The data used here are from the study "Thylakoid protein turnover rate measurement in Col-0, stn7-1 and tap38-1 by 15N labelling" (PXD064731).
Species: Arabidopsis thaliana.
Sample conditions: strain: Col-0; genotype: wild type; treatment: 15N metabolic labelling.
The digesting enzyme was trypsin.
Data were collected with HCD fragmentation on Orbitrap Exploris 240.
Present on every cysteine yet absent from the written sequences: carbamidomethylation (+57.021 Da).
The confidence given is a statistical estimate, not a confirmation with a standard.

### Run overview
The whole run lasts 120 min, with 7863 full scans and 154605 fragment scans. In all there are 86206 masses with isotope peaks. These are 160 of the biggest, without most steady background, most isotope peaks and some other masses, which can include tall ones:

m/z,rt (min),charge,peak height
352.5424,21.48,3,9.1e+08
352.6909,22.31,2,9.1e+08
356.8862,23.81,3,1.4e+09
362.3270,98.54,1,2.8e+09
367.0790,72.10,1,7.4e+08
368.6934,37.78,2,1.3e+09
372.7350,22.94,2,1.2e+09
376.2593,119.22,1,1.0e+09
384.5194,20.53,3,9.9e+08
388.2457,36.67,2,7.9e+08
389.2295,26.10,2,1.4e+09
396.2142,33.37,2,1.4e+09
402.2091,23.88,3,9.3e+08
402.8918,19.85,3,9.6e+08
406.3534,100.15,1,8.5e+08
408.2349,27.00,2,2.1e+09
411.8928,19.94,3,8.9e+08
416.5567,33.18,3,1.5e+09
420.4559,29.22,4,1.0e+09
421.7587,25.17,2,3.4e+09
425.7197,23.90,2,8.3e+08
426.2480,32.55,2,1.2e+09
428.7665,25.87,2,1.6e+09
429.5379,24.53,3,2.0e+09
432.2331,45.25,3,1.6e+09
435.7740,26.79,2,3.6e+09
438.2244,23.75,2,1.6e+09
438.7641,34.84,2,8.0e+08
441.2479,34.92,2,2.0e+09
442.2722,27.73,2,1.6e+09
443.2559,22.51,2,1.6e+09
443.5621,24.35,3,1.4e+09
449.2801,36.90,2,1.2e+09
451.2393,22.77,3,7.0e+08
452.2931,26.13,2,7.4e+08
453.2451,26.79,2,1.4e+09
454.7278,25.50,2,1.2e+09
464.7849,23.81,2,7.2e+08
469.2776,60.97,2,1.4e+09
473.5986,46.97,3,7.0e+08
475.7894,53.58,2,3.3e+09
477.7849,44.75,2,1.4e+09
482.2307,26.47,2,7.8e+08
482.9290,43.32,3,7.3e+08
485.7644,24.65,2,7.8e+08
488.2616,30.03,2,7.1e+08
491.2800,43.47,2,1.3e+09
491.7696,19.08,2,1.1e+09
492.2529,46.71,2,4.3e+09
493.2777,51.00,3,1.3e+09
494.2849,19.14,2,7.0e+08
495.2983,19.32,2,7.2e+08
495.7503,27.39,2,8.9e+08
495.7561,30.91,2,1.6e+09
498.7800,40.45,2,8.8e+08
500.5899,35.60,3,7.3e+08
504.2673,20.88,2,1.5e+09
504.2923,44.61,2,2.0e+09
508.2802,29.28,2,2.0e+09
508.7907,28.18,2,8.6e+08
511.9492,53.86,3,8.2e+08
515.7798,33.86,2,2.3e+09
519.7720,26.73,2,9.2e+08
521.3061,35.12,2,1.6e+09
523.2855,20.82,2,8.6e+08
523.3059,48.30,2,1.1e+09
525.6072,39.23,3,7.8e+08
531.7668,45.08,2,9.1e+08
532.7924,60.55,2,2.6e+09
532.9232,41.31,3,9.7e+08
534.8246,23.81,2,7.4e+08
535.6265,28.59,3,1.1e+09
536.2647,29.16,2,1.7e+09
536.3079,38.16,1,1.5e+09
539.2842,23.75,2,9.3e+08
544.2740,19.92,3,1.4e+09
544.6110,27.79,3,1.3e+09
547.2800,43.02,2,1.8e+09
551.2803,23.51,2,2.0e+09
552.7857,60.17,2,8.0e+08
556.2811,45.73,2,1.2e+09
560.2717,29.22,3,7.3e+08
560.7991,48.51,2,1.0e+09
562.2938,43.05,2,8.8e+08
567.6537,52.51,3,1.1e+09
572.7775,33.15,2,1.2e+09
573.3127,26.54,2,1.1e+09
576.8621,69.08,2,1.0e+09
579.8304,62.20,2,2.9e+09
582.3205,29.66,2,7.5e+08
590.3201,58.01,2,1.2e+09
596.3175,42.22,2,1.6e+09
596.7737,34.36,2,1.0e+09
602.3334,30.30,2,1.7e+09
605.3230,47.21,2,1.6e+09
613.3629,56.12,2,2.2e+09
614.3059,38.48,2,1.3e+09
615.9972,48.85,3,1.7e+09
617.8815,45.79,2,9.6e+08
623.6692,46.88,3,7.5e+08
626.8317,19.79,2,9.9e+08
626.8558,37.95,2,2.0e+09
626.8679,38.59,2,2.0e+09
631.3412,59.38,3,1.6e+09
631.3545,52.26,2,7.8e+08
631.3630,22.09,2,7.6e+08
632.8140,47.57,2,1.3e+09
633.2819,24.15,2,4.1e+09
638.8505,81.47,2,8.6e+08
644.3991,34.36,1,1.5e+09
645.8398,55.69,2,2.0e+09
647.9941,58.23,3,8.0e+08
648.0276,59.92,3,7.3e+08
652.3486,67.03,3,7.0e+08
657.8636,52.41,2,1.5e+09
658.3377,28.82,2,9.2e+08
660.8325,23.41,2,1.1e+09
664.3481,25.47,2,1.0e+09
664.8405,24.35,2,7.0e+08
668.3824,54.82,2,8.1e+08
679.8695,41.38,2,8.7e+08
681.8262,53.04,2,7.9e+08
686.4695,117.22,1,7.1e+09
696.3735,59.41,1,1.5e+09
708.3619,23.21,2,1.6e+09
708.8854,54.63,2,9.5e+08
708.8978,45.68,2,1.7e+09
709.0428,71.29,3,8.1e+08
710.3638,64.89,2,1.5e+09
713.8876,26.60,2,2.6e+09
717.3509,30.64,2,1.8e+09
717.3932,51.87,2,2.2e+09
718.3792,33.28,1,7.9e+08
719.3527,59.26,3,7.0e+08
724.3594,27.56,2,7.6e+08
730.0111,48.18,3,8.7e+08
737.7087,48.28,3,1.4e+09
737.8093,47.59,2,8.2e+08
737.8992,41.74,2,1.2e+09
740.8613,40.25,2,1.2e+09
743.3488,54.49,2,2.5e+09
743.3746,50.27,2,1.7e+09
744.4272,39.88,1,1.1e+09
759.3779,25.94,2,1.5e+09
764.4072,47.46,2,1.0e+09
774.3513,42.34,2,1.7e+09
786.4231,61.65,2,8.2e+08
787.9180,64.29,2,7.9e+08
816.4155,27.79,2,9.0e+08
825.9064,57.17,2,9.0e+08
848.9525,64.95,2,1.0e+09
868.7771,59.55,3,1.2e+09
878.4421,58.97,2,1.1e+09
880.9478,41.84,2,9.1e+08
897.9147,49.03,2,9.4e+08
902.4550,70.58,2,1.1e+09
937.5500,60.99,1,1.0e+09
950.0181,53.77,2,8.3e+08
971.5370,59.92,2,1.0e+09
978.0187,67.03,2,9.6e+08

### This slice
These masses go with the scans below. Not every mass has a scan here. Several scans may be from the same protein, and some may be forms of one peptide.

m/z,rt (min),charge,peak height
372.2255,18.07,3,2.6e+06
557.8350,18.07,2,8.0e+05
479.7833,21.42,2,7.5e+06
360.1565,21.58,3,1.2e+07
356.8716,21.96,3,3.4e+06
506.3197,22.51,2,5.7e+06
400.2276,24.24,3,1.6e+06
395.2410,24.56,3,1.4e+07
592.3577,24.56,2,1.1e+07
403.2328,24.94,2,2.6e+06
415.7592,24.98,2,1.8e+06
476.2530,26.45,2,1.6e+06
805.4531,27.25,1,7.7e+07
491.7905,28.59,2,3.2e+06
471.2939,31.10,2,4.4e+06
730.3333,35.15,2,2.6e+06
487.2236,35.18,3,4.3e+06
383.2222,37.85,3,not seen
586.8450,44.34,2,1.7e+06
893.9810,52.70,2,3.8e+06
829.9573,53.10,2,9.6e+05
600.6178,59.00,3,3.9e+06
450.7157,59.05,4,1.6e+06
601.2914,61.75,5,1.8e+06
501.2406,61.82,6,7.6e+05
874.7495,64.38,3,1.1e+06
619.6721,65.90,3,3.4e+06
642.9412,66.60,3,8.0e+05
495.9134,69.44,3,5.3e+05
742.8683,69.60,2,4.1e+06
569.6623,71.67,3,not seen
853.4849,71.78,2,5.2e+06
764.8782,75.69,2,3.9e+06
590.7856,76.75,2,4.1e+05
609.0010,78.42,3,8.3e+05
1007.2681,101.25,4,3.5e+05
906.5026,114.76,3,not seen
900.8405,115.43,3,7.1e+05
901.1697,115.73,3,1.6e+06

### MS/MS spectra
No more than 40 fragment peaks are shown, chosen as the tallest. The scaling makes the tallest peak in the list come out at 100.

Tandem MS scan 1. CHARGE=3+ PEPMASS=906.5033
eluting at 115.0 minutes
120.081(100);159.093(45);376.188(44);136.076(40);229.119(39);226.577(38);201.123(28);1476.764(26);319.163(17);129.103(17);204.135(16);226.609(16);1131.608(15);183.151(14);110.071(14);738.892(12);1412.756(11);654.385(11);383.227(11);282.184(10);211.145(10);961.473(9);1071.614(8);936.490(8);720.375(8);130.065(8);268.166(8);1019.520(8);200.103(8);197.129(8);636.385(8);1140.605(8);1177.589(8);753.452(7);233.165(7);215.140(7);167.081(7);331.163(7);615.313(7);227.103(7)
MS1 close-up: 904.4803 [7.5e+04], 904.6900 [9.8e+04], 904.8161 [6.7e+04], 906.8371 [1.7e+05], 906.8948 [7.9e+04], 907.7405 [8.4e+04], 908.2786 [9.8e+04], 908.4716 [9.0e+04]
Fragment ions:
imm F 120.081
y1-H2O 129.103
LP-CO internal 183.151
VP internal 197.129
a2 201.123
y2 204.135
LP internal 211.145
LT internal 215.140
b2 229.119
AVP internal 268.166
PLA internal 282.184
y3 319.163
b3 376.188
PSVV internal 383.227
y14++ 738.892
b10 1071.614
y11-H2O 1177.589
y14 1476.764
Sequence: DLFLPSVVSLAVPLALM(ox)SLTSEVN(deam)GK (confidence 60%) / something unlisted (confidence 40%)

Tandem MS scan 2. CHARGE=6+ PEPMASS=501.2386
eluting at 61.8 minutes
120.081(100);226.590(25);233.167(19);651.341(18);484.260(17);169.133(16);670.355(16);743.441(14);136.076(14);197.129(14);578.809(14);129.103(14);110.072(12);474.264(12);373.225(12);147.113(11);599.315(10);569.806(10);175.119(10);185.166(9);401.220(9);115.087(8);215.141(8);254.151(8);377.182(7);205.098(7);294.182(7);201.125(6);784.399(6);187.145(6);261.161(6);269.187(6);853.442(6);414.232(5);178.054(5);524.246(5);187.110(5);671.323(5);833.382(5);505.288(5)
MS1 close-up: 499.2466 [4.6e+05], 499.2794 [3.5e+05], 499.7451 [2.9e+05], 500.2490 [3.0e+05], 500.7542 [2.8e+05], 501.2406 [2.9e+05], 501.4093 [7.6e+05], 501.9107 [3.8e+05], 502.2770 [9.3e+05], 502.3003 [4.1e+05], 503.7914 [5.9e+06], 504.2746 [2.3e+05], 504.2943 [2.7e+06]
Fragment ions:
imm H 110.072
imm F 120.081
y1 175.119
y3 377.182
y4 524.246
b5 599.315
b6 670.355
y5 671.323
y6 784.399
Sequence: LRVDDAMSDFLVCHAHDHVLFFSDR (confidence 90%)

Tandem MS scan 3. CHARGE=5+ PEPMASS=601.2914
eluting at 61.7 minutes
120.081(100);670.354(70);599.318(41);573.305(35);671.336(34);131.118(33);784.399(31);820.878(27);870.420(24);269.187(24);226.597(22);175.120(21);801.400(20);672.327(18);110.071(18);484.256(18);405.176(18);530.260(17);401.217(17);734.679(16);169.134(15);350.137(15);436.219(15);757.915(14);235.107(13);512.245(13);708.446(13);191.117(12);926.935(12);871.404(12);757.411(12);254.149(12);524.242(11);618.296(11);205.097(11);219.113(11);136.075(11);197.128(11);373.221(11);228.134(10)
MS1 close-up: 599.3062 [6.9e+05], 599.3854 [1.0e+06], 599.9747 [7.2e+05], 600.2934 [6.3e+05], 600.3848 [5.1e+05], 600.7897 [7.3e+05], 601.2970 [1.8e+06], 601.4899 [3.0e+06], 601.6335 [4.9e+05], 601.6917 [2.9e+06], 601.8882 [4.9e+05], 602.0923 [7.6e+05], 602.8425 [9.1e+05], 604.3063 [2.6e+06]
The same neutral mass as scan 2, in a different charge state and at about the same time. Shared peaks include that scan's b5, b6, y1, y4 and y6.
Fragment ions:
imm H 110.071
imm F 120.081
y1 175.120
FS internal 235.107
SDF internal 350.137
y4 524.242
b5 599.318
y15+++ 618.296
b6 670.354
y11++ 672.327
y18+++ 734.679
y6 784.399
b7 801.400
y13++ 820.878
y14++ 870.420
b8-NH3 871.404
y15++ 926.935
Sequence: LRVDDAMSDFLVCHAHDHVLFFSDR (confidence 90%)

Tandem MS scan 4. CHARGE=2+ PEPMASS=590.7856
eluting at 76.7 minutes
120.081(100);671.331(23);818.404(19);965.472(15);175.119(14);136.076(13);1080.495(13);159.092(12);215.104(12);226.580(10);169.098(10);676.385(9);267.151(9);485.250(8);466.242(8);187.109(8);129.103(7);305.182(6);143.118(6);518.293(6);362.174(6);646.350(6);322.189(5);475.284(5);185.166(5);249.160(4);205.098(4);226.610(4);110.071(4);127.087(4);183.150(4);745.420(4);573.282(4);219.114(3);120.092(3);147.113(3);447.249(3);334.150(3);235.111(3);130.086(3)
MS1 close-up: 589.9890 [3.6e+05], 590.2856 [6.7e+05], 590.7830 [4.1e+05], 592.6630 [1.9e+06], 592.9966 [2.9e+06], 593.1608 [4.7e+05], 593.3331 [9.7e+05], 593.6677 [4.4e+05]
Fragment ions:
imm F 120.081
imm Y 136.076
imm W 159.092
y1 175.119
a2 187.109
b2 215.104
y2 322.189
b3 362.174
y3 485.250
y4 671.331
y5 818.404
y6 965.472
y7 1080.495
Sequence: VDFFWYFR isolated at M+1 (confidence 99%)

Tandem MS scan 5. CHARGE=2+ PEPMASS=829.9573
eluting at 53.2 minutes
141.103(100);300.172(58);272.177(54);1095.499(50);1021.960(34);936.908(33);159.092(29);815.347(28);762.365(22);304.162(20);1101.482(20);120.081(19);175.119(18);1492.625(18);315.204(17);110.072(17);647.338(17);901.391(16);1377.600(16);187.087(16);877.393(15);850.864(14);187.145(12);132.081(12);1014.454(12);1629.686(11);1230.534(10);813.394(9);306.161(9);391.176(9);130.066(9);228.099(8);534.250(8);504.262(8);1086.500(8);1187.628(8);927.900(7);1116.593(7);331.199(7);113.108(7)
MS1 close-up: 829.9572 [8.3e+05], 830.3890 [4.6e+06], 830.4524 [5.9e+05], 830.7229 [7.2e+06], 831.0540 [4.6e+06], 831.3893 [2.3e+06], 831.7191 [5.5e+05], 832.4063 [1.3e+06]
Fragment ions:
b3-H2O 228.099
y4 504.262
y7 762.365
y10 1116.593
y11 1187.628
Sequence: STGIIAIQLNSGDELK (confidence 90%)

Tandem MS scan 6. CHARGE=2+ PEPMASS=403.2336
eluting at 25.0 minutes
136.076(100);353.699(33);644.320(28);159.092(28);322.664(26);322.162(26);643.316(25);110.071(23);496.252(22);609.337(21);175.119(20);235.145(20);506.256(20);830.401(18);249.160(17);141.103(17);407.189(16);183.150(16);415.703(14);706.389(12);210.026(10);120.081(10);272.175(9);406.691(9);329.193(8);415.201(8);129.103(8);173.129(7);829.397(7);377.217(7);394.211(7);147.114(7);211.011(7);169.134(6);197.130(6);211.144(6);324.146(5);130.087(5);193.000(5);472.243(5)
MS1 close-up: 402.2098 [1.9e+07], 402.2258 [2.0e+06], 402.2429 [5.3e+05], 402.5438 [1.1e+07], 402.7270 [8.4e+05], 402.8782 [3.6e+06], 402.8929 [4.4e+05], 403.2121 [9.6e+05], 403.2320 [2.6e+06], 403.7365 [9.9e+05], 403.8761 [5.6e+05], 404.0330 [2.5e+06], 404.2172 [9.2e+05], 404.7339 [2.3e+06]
Fragment ions:
imm F 120.081
a2 169.134
y1 175.119
b2 197.130
y6++ 353.699
y4 496.252
y5 609.337
y6 706.389
Sequence: VPLSSFR (confidence 95%)
Further peaks fit a co-eluting peptide: VYLWHETTR (3+, m/z 402.21): y3 377.217, y4 506.256, y5 643.316, y6 829.397

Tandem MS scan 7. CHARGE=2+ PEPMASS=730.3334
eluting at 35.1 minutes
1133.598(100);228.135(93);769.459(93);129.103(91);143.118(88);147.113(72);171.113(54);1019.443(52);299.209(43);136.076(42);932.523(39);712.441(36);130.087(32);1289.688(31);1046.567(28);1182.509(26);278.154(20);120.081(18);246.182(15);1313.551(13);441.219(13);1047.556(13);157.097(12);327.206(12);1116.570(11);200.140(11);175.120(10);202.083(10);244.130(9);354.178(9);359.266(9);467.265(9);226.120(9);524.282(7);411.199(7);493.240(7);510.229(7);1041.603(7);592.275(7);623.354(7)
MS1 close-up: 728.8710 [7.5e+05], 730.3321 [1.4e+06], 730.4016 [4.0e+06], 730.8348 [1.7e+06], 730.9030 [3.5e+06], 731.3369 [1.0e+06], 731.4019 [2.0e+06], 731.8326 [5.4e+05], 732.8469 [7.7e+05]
Fragment ions:
imm F 120.081
y1-H2O 129.103
y1-NH3 130.087
imm Y 136.076
y1 147.113
y2 278.154
y3 441.219
b9++ 510.229
y10++ 592.275
b9 1019.443
b10 1182.509
b11 1313.551
Sequence: FEGDRDLADYMK (confidence 90%)
Further peaks fit a co-eluting peptide: AVGVSNYGPQQLVK (2+, m/z 730.40): b2 171.113, b3 228.135, y2 246.182, b4 327.206, y3 359.266, y6 712.441, y7 769.459, y8 932.523, y9 1046.567, y10 1133.598, y12 1289.688

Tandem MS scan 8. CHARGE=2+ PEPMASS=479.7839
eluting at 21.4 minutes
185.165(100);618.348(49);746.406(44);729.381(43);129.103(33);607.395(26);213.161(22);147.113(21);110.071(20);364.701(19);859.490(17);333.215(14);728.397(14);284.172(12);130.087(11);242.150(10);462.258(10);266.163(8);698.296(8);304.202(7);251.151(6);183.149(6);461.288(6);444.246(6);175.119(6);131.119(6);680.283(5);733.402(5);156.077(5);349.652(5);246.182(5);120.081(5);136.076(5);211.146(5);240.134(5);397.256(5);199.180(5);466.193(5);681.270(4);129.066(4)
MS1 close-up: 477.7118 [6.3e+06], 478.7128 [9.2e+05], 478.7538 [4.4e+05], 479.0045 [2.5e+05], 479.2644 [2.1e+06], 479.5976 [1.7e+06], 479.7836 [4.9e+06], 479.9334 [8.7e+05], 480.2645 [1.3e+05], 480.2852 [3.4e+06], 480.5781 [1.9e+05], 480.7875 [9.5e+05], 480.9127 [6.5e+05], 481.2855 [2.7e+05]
Fragment ions:
y1-H2O 129.103
y1-NH3 130.087
y1 147.113
a2 185.165
b2 213.161
LQ internal 242.150
y2 246.182
y3 333.215
y7-H2O++ 364.701
y4-H2O 444.246
y4 462.258
y6 618.348
y7-H2O 728.397
y7-NH3 729.381
y7 746.406
y8 859.490
Sequence: VLQGVESVK (confidence 99%)

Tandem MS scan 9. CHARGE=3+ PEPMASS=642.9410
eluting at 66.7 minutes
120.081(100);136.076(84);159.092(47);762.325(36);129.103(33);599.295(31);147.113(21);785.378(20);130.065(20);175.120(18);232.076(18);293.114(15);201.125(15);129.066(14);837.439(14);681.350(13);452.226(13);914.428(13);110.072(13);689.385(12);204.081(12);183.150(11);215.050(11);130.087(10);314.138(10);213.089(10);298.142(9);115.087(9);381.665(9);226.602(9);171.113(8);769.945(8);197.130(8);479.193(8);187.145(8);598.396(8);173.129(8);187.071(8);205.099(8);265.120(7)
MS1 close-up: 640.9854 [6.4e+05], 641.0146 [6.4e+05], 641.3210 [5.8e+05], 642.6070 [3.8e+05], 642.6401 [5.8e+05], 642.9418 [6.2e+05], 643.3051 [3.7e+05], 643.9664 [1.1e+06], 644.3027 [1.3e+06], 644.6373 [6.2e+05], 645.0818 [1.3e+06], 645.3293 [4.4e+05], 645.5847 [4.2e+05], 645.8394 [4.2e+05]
Fragment ions:
imm F 120.081
b2 129.066
imm Y 136.076
imm W 159.092
y1 175.120
GE internal 187.071
FG internal 205.099
EY-CO internal 265.120
EY internal 293.114
y3 452.226
y4 599.295
y5 785.378
y6 914.428
Sequence: GAEEFGEYEEWFNYR isolated at M+1 (confidence 90%)

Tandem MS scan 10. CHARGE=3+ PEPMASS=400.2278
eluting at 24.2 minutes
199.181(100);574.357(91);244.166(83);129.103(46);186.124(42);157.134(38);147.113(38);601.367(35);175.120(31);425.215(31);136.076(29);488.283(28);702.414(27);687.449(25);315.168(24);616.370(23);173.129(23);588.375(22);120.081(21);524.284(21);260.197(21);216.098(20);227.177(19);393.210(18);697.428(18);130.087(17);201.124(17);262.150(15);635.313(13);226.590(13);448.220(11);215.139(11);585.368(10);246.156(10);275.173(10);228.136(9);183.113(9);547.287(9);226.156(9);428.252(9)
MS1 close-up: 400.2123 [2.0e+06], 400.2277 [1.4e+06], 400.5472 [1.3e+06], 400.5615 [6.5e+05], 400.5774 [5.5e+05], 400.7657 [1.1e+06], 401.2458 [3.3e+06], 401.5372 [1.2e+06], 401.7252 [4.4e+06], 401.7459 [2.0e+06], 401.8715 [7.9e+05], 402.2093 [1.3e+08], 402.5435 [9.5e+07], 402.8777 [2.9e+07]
Fragment ions:
b3-H2O++ 120.081
y1-H2O 129.103
y1-NH3 130.087
y1 147.113
b2 186.124
y2-H2O 226.156
y2 244.166
KAEV internal 428.252
y5 585.368
Sequence: GKAEVELLDPK (confidence 90%)

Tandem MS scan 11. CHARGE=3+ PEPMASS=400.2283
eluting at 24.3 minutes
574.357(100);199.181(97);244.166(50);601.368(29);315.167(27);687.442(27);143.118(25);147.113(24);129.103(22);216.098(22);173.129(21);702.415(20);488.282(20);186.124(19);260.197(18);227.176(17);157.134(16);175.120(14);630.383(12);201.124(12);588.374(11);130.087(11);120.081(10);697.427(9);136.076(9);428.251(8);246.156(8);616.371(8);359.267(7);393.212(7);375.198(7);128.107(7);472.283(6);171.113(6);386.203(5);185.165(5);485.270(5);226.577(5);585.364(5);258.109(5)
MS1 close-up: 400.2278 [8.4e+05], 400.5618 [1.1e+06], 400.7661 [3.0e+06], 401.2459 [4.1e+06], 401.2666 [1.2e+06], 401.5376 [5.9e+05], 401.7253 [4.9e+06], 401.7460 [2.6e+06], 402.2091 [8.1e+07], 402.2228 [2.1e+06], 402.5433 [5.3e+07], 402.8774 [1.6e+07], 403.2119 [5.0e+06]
The same precursor as scan 10 and at about the same time. The peaks in common include scan 10's b2, y1, y2 and y5.
Fragment ions:
y1-H2O 129.103
y1-NH3 130.087
y1 147.113
b2 186.124
y2 244.166
b4 386.203
y4 472.283
b5 485.270
y5 585.364
Sequence: GKAEVELLDPK (confidence 99%)

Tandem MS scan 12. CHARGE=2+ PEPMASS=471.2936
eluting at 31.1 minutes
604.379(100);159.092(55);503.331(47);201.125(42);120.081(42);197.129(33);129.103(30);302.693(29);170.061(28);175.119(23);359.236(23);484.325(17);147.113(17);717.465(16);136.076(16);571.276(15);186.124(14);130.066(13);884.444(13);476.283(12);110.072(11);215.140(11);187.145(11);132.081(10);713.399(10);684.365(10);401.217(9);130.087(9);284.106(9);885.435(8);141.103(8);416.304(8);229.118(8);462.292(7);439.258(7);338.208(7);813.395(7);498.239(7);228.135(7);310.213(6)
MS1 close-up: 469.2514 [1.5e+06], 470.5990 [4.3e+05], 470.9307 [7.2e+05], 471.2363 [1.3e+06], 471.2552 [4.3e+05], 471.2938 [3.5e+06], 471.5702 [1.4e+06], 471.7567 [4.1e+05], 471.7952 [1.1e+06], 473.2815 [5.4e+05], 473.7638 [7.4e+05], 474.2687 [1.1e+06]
Fragment ions:
y1-H2O 129.103
y1-NH3 130.087
y1 147.113
IT-CO internal 187.145
a2 197.129
SL internal 201.125
IT internal 215.140
y5++ 302.693
a3 310.213
b3 338.208
y6++ 359.236
y3 416.304
b4 439.258
precursor-H2O++ 462.292
y4 503.331
y5 604.379
y6 717.465
Sequence: (pyro)-QIITSLRK (confidence 95%) / (pyro)-QLITSLRK (confidence 5%)
The I/L forms fit the peaks equally well.

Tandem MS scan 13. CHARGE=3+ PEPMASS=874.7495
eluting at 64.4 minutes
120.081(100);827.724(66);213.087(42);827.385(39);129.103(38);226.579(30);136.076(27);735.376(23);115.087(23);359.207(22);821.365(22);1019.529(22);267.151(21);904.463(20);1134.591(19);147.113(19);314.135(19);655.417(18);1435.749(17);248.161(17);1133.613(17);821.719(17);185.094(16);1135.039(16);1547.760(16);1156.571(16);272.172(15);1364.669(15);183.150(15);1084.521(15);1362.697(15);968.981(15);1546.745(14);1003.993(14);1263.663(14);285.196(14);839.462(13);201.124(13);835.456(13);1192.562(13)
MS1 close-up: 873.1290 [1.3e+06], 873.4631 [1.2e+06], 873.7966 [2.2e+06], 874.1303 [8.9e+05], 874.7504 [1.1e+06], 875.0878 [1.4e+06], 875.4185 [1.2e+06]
Fragment ions:
a2 115.087
imm F 120.081
y1-H2O 129.103
y1 147.113
y2 248.161
PDT internal 314.135
y22+++ 827.385
y22+++ isotope 827.724
y18++ 1003.993
y10 1156.571
Sequence: AAPDTCAEFLGSFVADKTNTMFTK (confidence 60%) / something unlisted (confidence 40%)

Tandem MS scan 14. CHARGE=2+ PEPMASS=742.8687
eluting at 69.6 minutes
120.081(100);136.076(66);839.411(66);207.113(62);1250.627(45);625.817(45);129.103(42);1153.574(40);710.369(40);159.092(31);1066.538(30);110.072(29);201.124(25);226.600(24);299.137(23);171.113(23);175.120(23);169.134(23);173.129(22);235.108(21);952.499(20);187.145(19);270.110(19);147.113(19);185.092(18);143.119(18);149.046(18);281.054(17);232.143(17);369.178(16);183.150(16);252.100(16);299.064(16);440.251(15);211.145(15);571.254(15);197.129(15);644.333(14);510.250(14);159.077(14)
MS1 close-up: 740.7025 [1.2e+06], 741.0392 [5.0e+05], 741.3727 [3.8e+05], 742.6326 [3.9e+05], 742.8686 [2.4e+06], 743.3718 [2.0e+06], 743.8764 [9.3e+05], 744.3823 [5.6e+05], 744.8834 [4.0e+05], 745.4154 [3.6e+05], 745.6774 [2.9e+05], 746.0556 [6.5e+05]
Fragment ions:
imm F 120.081
SI-CO internal 173.129
y1 175.120
PS internal 185.092
SI internal 201.124
a2 207.113
y2 232.143
b2 235.108
PSN internal 299.137
y4 510.250
y11++ 625.817
y6 710.369
y7 839.411
y8 952.499
y9 1066.538
y10 1153.574
y11 1250.627
Sequence: SFPSNLESIMFGR (confidence 99%)

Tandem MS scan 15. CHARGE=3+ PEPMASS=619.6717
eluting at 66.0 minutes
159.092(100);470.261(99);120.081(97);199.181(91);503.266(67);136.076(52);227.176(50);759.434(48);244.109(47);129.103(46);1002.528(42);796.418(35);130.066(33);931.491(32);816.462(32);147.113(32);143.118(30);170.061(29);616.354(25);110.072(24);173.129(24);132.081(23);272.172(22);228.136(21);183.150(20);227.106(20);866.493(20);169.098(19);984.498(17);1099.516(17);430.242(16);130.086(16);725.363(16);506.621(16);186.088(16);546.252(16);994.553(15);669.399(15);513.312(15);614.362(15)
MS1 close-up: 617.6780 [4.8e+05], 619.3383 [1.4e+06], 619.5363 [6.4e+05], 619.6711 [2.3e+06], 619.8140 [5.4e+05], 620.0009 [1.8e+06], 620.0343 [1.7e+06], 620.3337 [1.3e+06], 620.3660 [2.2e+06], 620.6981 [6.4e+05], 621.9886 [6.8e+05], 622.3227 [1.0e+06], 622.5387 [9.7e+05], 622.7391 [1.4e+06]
Fragment ions:
imm F 120.081
y1-H2O 129.103
y1-NH3 130.086
y1 147.113
imm W 159.092
AN internal 186.088
NI internal 228.136
b2 244.109
y4 470.261
y6 669.399
b7-NH3 725.363
y7 816.462
y8 931.491
y9 1002.528
Sequence: WGISIANIADFAKPPEK (confidence 90%)
Further peaks fit a co-eluting peptide: LLNPELAIQHILPCVK (3+, m/z 620.03): b2 227.176, y4 503.266, y5 616.354, y7 866.493, y8 994.553

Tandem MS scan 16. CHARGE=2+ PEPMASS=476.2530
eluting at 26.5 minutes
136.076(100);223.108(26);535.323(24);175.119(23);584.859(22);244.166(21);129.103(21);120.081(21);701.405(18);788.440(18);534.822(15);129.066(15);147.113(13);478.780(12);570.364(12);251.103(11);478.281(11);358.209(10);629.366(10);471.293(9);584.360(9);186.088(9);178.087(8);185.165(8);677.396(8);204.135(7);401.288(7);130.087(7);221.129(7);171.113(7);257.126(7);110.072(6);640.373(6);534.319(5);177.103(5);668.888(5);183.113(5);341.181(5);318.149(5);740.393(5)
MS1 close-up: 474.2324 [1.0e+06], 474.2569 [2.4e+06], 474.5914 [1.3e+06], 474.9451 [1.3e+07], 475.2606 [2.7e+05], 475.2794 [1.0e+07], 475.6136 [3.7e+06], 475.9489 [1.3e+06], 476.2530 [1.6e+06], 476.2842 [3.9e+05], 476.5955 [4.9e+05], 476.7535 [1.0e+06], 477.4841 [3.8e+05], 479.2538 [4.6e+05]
Fragment ions:
y1-H2O 129.103
y1-NH3 130.087
imm Y 136.076
y1 147.113
a2 223.108
y2 244.166
b2 251.103
SMV internal 318.149
y3-NH3 341.181
y3 358.209
y4 471.293
y5 570.364
y6 701.405
y7 788.440
Sequence: YSMVINPK (confidence 99%)

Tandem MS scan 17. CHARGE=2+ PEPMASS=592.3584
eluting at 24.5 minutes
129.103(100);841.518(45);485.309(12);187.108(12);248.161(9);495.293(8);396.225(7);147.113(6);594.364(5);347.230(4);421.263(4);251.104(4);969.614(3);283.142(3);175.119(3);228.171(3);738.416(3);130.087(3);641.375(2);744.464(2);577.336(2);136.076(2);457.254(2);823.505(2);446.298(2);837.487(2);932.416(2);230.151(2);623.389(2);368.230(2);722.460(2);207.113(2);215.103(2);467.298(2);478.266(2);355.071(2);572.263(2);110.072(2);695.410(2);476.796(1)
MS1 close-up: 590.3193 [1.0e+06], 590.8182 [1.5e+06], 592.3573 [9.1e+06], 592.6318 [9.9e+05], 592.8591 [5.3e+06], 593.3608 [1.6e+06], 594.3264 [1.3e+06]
Fragment ions:
y1-H2O 129.103
y1-NH3 130.087
y1 147.113
a2 187.108
b2 215.103
VK internal 228.171
y2-H2O 230.151
y2 248.161
PAN internal 283.142
y3 347.230
PANL internal 396.225
y8++ 421.263
y4 446.298
y9-NH3++ 476.796
y9++ 485.309
PANLV internal 495.293
PANLVV internal 594.364
b7 738.416
y7 744.464
y8-H2O 823.505
b8 837.487
y8 841.518
y9 969.614
Sequence: DVKPANLVVTK (confidence 99%)

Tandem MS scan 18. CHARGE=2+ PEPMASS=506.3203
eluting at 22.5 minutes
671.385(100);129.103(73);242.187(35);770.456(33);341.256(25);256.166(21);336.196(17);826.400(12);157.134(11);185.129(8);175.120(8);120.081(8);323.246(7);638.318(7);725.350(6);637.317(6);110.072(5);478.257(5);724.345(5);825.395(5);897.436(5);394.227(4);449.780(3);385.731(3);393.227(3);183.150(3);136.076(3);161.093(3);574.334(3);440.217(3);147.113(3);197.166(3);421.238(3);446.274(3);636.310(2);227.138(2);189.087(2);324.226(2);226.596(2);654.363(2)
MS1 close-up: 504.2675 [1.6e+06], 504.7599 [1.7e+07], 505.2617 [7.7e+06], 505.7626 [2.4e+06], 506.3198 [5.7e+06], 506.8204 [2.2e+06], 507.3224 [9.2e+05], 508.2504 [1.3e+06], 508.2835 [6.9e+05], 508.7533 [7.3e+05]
Fragment ions:
AL-CO internal 157.134
y1 175.120
AL internal 185.129
b2 242.187
b3-H2O 323.246
b3-NH3 324.226
y6++ 336.196
b3 341.256
y7++ 385.731
y4 446.274
y8++ 449.780
y5 574.334
y6-NH3 654.363
y6 671.385
y7 770.456
Sequence: LKVPQALSR (confidence 99%)

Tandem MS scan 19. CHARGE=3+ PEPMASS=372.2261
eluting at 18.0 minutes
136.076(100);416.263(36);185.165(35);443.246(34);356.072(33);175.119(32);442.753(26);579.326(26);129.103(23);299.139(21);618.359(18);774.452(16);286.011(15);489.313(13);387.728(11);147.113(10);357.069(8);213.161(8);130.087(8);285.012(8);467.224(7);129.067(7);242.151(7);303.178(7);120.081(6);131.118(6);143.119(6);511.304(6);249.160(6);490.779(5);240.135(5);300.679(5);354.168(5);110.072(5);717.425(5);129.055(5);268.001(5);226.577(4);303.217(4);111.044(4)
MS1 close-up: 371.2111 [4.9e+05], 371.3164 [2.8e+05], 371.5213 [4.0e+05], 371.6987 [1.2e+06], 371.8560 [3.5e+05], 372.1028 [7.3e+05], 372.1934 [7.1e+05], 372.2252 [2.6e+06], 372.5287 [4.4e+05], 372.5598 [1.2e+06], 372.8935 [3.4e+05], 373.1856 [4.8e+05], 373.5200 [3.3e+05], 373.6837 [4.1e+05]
Against scan 8, the neutral mass is about 156.10 Da heavier. Shared peaks include scan 8's b2. Moved by the same mass: that scan's y1 to 303.217 (y2 here), y3 to 489.313 (y4 here), y4 to 618.359 (y5 here), y6 to 774.452 (y7 here).
Fragment ions:
y1 175.119
a2 185.165
b2 213.161
y5-H2O++ 300.679
y2 303.217
y7++ 387.728
y8-H2O++ 442.753
y8-NH3++ 443.246
y4 489.313
y5 618.359
y6 717.425
y7 774.452
Sequence: VLQGVESVKR (confidence 99%)

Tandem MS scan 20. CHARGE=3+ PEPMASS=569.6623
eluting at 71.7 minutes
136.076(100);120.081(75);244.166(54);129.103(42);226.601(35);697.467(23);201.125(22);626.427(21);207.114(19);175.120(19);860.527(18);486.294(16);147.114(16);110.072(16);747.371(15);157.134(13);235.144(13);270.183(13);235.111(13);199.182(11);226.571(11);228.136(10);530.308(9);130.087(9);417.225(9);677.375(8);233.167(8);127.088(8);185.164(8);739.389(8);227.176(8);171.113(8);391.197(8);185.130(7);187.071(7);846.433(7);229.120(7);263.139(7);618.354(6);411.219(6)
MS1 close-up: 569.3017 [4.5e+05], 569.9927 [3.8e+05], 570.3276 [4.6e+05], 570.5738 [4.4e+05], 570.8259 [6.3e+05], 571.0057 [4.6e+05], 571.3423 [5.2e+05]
Fragment ions:
imm F 120.081
y1-H2O 129.103
y1-NH3 130.087
imm Y 136.076
y1 147.114
b2 171.113
GE internal 187.071
LL-CO internal 199.182
SF-CO internal 207.114
LL internal 227.176
AGV internal 228.136
SF internal 235.111
VY-CO internal 235.144
y2 244.166
VY internal 263.139
GVL internal 270.183
SFGV internal 391.197
y6 626.427
y7 697.467
b8 747.371
b9 846.433
y8 860.527
Sequence: LGEGSFGVVYAGVLLPK isolated at M+1 (confidence 90%)

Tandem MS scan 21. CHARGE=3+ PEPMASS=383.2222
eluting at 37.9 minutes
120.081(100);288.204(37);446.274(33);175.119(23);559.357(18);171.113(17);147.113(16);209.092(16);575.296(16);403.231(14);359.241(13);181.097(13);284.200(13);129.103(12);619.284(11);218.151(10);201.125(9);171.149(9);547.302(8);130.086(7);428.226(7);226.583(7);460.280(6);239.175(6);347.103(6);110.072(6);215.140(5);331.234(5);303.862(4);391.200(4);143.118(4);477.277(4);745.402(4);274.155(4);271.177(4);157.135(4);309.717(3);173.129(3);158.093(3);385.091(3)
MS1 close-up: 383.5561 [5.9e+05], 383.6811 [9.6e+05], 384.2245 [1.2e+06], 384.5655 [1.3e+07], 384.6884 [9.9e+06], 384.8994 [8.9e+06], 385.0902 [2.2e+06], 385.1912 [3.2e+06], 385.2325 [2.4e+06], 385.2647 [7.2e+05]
Fragment ions: -
Sequence: none found

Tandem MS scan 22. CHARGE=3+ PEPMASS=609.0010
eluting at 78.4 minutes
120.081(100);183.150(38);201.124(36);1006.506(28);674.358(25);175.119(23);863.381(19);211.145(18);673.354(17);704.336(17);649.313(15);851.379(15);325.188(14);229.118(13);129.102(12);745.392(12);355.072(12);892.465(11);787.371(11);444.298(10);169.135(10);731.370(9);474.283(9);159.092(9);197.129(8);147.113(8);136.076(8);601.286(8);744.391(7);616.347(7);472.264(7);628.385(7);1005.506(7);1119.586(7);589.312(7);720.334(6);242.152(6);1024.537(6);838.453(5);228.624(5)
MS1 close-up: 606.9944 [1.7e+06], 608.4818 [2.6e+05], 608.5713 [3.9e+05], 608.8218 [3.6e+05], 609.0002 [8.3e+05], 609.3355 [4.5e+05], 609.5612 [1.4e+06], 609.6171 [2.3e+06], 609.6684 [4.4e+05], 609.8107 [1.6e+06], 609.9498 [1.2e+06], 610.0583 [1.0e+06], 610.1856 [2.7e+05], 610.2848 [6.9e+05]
Fragment ions:
imm F 120.081
imm W 159.092
y1 175.119
a2 201.124
b2 229.118
y7 838.453
y8-H2O 1006.506
y8 1024.537
Sequence: DIILQFAWQEVGHLR (confidence 75%) / IDQVLHLTRPLMTCK (confidence 10%) / something unlisted (confidence 15%)
Different peptides fit this precursor.
Further peaks fit a co-eluting peptide: DEKDLFDIM(ox)DDWLR (3+, m/z 609.61): y3 474.283, y4 589.312, b5 601.286, y5 704.336, b7 863.381

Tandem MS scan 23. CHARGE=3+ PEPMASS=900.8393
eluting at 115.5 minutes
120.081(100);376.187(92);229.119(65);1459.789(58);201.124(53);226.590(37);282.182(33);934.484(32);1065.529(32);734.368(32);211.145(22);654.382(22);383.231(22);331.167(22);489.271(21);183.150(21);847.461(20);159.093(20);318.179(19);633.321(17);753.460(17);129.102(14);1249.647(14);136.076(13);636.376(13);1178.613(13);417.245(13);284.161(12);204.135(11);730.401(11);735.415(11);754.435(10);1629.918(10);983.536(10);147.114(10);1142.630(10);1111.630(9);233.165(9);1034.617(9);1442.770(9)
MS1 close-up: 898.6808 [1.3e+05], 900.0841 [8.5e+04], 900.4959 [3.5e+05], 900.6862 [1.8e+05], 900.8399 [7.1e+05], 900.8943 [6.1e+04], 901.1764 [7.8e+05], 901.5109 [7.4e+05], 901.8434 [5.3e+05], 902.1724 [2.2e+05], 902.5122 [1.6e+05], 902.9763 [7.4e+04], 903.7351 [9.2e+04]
Fragment ions:
imm F 120.081
y1-H2O 129.102
y1 147.114
LP-CO internal 183.150
a2 201.124
y2 204.135
LP internal 211.145
b2 229.119
PLA internal 282.182
PSV internal 284.161
y3 318.179
b3 376.187
PSVV internal 383.231
y4 417.245
b4 489.271
y6 633.321
y14++ 730.401
y7 734.368
y8 847.461
y9 934.484
y10 1065.529
y11 1178.613
y12 1249.647
y14-NH3 1442.770
y14 1459.789
Sequence: DLFLPSVVSLAVPLALMSLTSEVNGK (confidence 99%)

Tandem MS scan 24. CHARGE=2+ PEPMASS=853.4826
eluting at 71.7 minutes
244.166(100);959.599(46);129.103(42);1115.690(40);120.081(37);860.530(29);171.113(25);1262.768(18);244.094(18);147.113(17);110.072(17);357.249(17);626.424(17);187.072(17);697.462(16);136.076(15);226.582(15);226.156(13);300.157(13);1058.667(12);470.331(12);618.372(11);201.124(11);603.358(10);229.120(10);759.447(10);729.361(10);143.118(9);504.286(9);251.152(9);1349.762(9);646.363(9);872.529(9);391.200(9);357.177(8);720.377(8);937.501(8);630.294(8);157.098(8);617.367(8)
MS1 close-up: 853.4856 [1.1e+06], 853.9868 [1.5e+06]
Fragment ions:
imm F 120.081
y1-H2O 129.103
imm Y 136.076
a2 143.118
y1 147.113
GV internal 157.098
b2 171.113
GE internal 187.072
y2-H2O 226.156
GEG internal 244.094
y2 244.166
b3 300.157
b4 357.177
y3 357.249
SFGV internal 391.200
y4 470.331
y6 626.424
b7-H2O 630.294
y7 697.462
b8-H2O 729.361
y8 860.530
y9 959.599
y10 1058.667
y11 1115.690
y12 1262.768
Sequence: LGEGSFGVVYAGVLLPK (confidence 99%)

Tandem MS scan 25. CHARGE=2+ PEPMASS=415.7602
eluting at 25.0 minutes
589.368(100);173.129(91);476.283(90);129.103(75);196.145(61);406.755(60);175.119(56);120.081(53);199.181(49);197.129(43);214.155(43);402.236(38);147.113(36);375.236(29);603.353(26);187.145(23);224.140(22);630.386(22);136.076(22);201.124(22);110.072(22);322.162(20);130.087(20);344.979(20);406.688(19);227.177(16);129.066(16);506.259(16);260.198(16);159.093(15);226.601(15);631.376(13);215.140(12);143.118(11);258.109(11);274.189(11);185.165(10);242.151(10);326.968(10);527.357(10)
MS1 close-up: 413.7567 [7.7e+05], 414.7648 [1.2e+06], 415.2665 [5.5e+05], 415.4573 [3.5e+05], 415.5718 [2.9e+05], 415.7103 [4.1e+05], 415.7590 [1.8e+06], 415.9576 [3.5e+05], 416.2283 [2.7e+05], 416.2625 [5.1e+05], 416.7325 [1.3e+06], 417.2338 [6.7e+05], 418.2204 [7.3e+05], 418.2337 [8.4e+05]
Fragment ions:
y1 175.119
a2 214.155
b2-H2O 224.140
b2 242.151
y3 375.236
precursor-H2O++ 406.755
y4 476.283
y5 589.368
Sequence: QIITSLR (confidence 90%) / QLITSLR (confidence 5%)
The I/L forms fit the peaks equally well.

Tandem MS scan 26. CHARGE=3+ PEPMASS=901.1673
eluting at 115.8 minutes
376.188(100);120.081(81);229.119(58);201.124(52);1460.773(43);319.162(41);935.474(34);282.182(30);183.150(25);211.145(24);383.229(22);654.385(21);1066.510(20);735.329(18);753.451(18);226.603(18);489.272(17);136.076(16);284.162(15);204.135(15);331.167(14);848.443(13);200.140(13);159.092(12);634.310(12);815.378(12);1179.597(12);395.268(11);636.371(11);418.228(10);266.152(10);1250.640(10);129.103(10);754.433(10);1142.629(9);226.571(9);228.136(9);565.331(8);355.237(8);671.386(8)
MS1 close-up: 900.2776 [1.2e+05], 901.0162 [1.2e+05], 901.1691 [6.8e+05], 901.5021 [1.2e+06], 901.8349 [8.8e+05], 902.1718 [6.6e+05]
Relative to scan 23, this peptide measures about 0.98 Da heavier. Recurring here: scan 23's b2, b3, b4 and y2. Moved by the same mass: scan 23's y3 to 319.162, y4 to 418.228, y6 to 634.310, y8 to 848.443, y9 to 935.474.
Fragment ions:
imm F 120.081
y1-H2O 129.103
LP-CO internal 183.150
a2 201.124
y2 204.135
LP internal 211.145
b2 229.119
PSV-H2O internal 266.152
PLA internal 282.182
PSV internal 284.162
y3 319.162
b3 376.188
PSVV internal 383.229
PLAL internal 395.268
y4 418.228
b4 489.272
y6 634.310
y8 848.443
y9 935.474
y10 1066.510
y11 1179.597
y12 1250.640
y14 1460.773
Sequence: DLFLPSVVSLAVPLALMSLTSEVN(deam)GK (confidence 99%)

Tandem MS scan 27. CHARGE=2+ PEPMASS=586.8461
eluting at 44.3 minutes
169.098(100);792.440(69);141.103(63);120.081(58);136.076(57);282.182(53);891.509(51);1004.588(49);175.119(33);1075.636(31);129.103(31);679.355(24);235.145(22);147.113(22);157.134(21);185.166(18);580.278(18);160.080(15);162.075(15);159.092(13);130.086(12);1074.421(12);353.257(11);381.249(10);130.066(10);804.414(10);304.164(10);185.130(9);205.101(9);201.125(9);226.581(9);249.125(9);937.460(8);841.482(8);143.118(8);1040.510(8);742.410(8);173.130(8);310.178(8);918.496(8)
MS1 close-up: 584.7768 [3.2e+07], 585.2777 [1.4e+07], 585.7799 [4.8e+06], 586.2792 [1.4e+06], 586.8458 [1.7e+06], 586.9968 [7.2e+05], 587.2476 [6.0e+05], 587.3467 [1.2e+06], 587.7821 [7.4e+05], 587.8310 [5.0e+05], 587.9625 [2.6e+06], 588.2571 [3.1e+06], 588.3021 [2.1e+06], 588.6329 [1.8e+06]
Fragment ions:
imm Y 136.076
a2 141.103
AL-CO internal 157.134
b2 169.098
y1 175.119
AL internal 185.130
b3 282.182
a4 353.257
b4 381.249
y5 679.355
y6 792.440
y7 891.509
y8 1004.588
y9 1075.636
Sequence: PALVLNNLYR (confidence 99%)

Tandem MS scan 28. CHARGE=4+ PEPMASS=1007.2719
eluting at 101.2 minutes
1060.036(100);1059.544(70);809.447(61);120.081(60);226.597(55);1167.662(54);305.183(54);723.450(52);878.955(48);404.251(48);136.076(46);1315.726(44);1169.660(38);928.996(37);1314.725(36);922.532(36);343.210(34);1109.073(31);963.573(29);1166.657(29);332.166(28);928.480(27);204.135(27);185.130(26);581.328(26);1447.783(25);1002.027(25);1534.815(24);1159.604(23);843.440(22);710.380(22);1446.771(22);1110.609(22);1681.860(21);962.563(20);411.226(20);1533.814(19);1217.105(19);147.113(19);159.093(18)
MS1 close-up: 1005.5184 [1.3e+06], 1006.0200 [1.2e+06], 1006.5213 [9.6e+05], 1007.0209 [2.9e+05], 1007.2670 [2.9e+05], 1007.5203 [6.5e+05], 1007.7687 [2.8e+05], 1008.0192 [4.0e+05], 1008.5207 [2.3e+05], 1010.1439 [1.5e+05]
Fragment ions:
imm F 120.081
LA internal 185.130
y3 343.210
PLAE internal 411.226
b7 710.380
y7 723.450
b8 809.447
y15++ 843.440
y16++ 878.955
b9 922.532
y17++ 928.480
y9-NH3 963.573
y18++ 1002.027
y19++ 1059.544
y20++ 1109.073
y21++ 1159.604
y22++ 1217.105
b14-H2O 1447.783
Sequence: LDPLAEAVLLSDLDQDTVDFVANFDNSQKEPAVLPAR (confidence 90%)

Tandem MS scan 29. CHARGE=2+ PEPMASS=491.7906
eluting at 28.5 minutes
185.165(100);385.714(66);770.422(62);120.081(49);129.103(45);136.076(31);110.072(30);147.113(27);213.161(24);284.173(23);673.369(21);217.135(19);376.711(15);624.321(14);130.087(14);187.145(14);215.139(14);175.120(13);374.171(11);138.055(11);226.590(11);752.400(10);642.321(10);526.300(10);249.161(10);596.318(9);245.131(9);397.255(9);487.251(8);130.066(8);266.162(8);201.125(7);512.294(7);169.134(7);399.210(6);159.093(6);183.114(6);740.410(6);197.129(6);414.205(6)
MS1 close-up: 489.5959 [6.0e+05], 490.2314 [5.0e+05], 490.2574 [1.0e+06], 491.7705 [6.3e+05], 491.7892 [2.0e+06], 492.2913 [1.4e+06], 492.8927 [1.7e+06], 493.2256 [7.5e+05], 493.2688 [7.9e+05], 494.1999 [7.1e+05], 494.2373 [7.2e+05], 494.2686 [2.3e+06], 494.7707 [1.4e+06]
Fragment ions:
imm H 110.072
imm F 120.081
y1-H2O 129.103
y1-NH3 130.087
y1 147.113
VP-CO internal 169.134
a2 185.165
VP internal 197.129
b2 213.161
PF-CO internal 217.135
PF internal 245.131
y2-H2O 266.162
y2 284.173
PFE internal 374.171
y6-H2O++ 376.711
y6++ 385.714
y3 397.255
y4 526.300
y5 673.369
y6 770.422
Sequence: IVPFELHK (confidence 99%)

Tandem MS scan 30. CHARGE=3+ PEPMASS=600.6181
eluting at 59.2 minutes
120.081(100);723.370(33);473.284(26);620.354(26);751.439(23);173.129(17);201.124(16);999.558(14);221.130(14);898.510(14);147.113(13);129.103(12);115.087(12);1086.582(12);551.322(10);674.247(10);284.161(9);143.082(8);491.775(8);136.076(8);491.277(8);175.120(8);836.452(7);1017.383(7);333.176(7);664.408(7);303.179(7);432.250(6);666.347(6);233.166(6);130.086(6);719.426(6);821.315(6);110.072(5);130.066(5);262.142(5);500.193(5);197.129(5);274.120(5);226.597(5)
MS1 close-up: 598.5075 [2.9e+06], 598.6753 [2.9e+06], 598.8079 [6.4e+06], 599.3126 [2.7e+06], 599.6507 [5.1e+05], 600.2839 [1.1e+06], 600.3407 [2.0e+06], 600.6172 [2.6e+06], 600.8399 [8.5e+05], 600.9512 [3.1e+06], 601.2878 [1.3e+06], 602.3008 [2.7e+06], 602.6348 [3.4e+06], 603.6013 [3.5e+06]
Fragment ions:
a2 115.087
imm F 120.081
y1-H2O 129.103
y1-NH3 130.086
b2 143.082
y1 147.113
y2 262.142
y3 333.176
y4 432.250
y6 666.347
PDTCAE internal 674.247
y7 723.370
y8 836.452
Sequence: AAPDTCAEFLGSFVADK isolated at M+1 (confidence 99%)

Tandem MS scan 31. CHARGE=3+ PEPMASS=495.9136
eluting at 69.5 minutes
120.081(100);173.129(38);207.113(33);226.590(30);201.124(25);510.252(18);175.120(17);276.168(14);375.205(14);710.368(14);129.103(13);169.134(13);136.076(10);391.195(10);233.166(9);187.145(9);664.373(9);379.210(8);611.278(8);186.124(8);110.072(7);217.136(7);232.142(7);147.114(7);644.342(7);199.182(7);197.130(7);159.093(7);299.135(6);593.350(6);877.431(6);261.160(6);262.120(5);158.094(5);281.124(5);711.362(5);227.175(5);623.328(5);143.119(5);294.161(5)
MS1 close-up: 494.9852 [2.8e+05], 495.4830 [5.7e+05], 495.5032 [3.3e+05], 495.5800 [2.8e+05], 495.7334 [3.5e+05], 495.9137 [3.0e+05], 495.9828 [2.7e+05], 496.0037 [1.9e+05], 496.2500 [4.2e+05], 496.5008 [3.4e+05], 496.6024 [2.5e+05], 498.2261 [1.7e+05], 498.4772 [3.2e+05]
Fragment ions:
imm F 120.081
y1-NH3 158.094
y1 175.120
a2 207.113
y2 232.142
PSN-H2O internal 281.124
PSN internal 299.135
y3 379.210
y4 510.252
y6 710.368
Sequence: SFPSNLESIMFGR isolated at M+1 (confidence 95%)

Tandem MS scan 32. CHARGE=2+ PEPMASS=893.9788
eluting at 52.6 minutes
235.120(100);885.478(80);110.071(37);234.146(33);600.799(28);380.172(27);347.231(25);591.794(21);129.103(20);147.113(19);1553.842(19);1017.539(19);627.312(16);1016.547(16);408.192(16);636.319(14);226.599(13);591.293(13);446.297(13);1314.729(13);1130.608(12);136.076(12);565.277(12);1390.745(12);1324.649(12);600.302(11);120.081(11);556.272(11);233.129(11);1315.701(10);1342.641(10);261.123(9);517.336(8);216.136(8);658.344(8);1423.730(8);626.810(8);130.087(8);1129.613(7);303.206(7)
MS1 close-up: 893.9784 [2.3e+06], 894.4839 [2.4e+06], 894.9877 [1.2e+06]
Fragment ions:
imm H 110.071
imm F 120.081
y1-H2O 129.103
y1-NH3 130.087
imm Y 136.076
y1 147.113
y2-H2O 216.136
PY-CO internal 233.129
y2 234.146
b2 235.120
PY internal 261.123
y3 347.231
b3-H2O 380.172
PYF internal 408.192
y4 446.297
y5 517.336
b10-NH3++ 556.272
b11-H2O++ 591.293
b11-NH3++ 591.794
b11++ 600.302
b12-H2O++ 626.810
b12-NH3++ 627.312
b5 658.344
b8 885.478
y11 1016.547
y12 1129.613
b13-NH3 1324.649
b14-NH3 1423.730
b15 1553.842
Sequence: HPYFLLGGDQAAAVLSK (confidence 99%)

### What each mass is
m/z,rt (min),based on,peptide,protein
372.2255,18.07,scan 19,VLQGVESVKR,STN8
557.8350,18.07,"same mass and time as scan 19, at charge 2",VLQGVESVKR,STN8
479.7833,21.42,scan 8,VLQGVESVK,STN8
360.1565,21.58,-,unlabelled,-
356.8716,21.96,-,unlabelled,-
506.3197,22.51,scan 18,LKVPQALSR,NHD1
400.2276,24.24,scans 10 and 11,GKAEVELLDPK,GYRA
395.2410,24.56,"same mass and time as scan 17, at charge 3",DVKPANLVVTK,STN8
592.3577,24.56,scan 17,DVKPANLVVTK,STN8
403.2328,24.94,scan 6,VPLSSFR,GYRA
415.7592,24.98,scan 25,QIITSLR,STN8
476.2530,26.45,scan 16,YSMVINPK,MPC4
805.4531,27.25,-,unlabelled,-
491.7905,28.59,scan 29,IVPFELHK,GYRA
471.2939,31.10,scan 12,(pyro)-QIITSLRK,STN8
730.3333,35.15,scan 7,FEGDRDLADYMK,STN8
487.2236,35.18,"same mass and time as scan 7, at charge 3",FEGDRDLADYMK,STN8
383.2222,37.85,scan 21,unlabelled,-
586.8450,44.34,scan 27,PALVLNNLYR,GYRA
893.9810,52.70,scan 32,HPYFLLGGDQAAAVLSK,STN8
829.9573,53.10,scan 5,STGIIAIQLNSGDELK,GYRA
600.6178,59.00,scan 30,AAPDTCAEFLGSFVADK isolated at M+1,STN8
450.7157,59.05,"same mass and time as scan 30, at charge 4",AAPDTCAEFLGSFVADK isolated at M+1,STN8
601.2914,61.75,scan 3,LRVDDAMSDFLVCHAHDHVLFFSDR,GYRA
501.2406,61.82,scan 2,LRVDDAMSDFLVCHAHDHVLFFSDR,GYRA
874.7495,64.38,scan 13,AAPDTCAEFLGSFVADKTNTMFTK (uncertain),"STN8, if the peptide is right"
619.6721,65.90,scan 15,WGISIANIADFAKPPEK,MPC4
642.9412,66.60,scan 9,GAEEFGEYEEWFNYR isolated at M+1,STN8
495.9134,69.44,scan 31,SFPSNLESIMFGR isolated at M+1,STN8
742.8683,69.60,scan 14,SFPSNLESIMFGR,STN8
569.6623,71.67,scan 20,LGEGSFGVVYAGVLLPK isolated at M+1,STN8
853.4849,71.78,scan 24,LGEGSFGVVYAGVLLPK,STN8
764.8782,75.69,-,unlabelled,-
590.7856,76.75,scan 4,VDFFWYFR isolated at M+1,NHD1
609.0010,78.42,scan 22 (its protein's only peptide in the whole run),DIILQFAWQEVGHLR (uncertain),"hypothetical protein (A0A7G2E0K4), if the peptide is right (rests on one peptide)"
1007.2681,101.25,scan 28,LDPLAEAVLLSDLDQDTVDFVANFDNSQKEPAVLPAR,GYRA
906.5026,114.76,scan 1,DLFLPSVVSLAVPLALM(ox)SLTSEVN(deam)GK (uncertain),"NHD1, if the peptide is right"
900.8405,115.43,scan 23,DLFLPSVVSLAVPLALMSLTSEVNGK,NHD1
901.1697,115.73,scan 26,DLFLPSVVSLAVPLALMSLTSEVN(deam)GK,NHD1

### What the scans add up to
- Scans 2, 3, 5, 6, 10, 11, 27, 28 and 29: 7 peptides of DNA gyrase subunit A, chloroplastic/mitochondrial (GYRA, Q9CAF6). These scans cover residues 101-108, 220-256, 338-348, 408-417, 634-658, 730-745 and 838-844 of its 950 residues.
- Scans 4, 18, 23 and 26: 3 peptides of Sodium/proton antiporter 1 (NHD1, Q9LT68). These scans cover residues 318-343, 413-421 and 529-536 of its 576 residues. Scan 1 may belong here too.
- Scans 7, 8, 9, 12, 14, 17, 19, 20, 24, 25, 30, 31 and 32: 11 peptides of Serine/threonine-protein kinase STN8, chloroplastic (STN8, Q9LZV4). These scans cover residues 139-155, 194-208, 212-228, 244-255, 258-280, 291-298, 308-318 and 474-490 of its 495 residues. Scan 13 may belong here too.
- Scans 15 and 16: 2 peptides of Mitochondrial pyruvate carrier 4 (MPC4, O49636). These scans cover residues 28-44 and 63-70 of its 108 residues.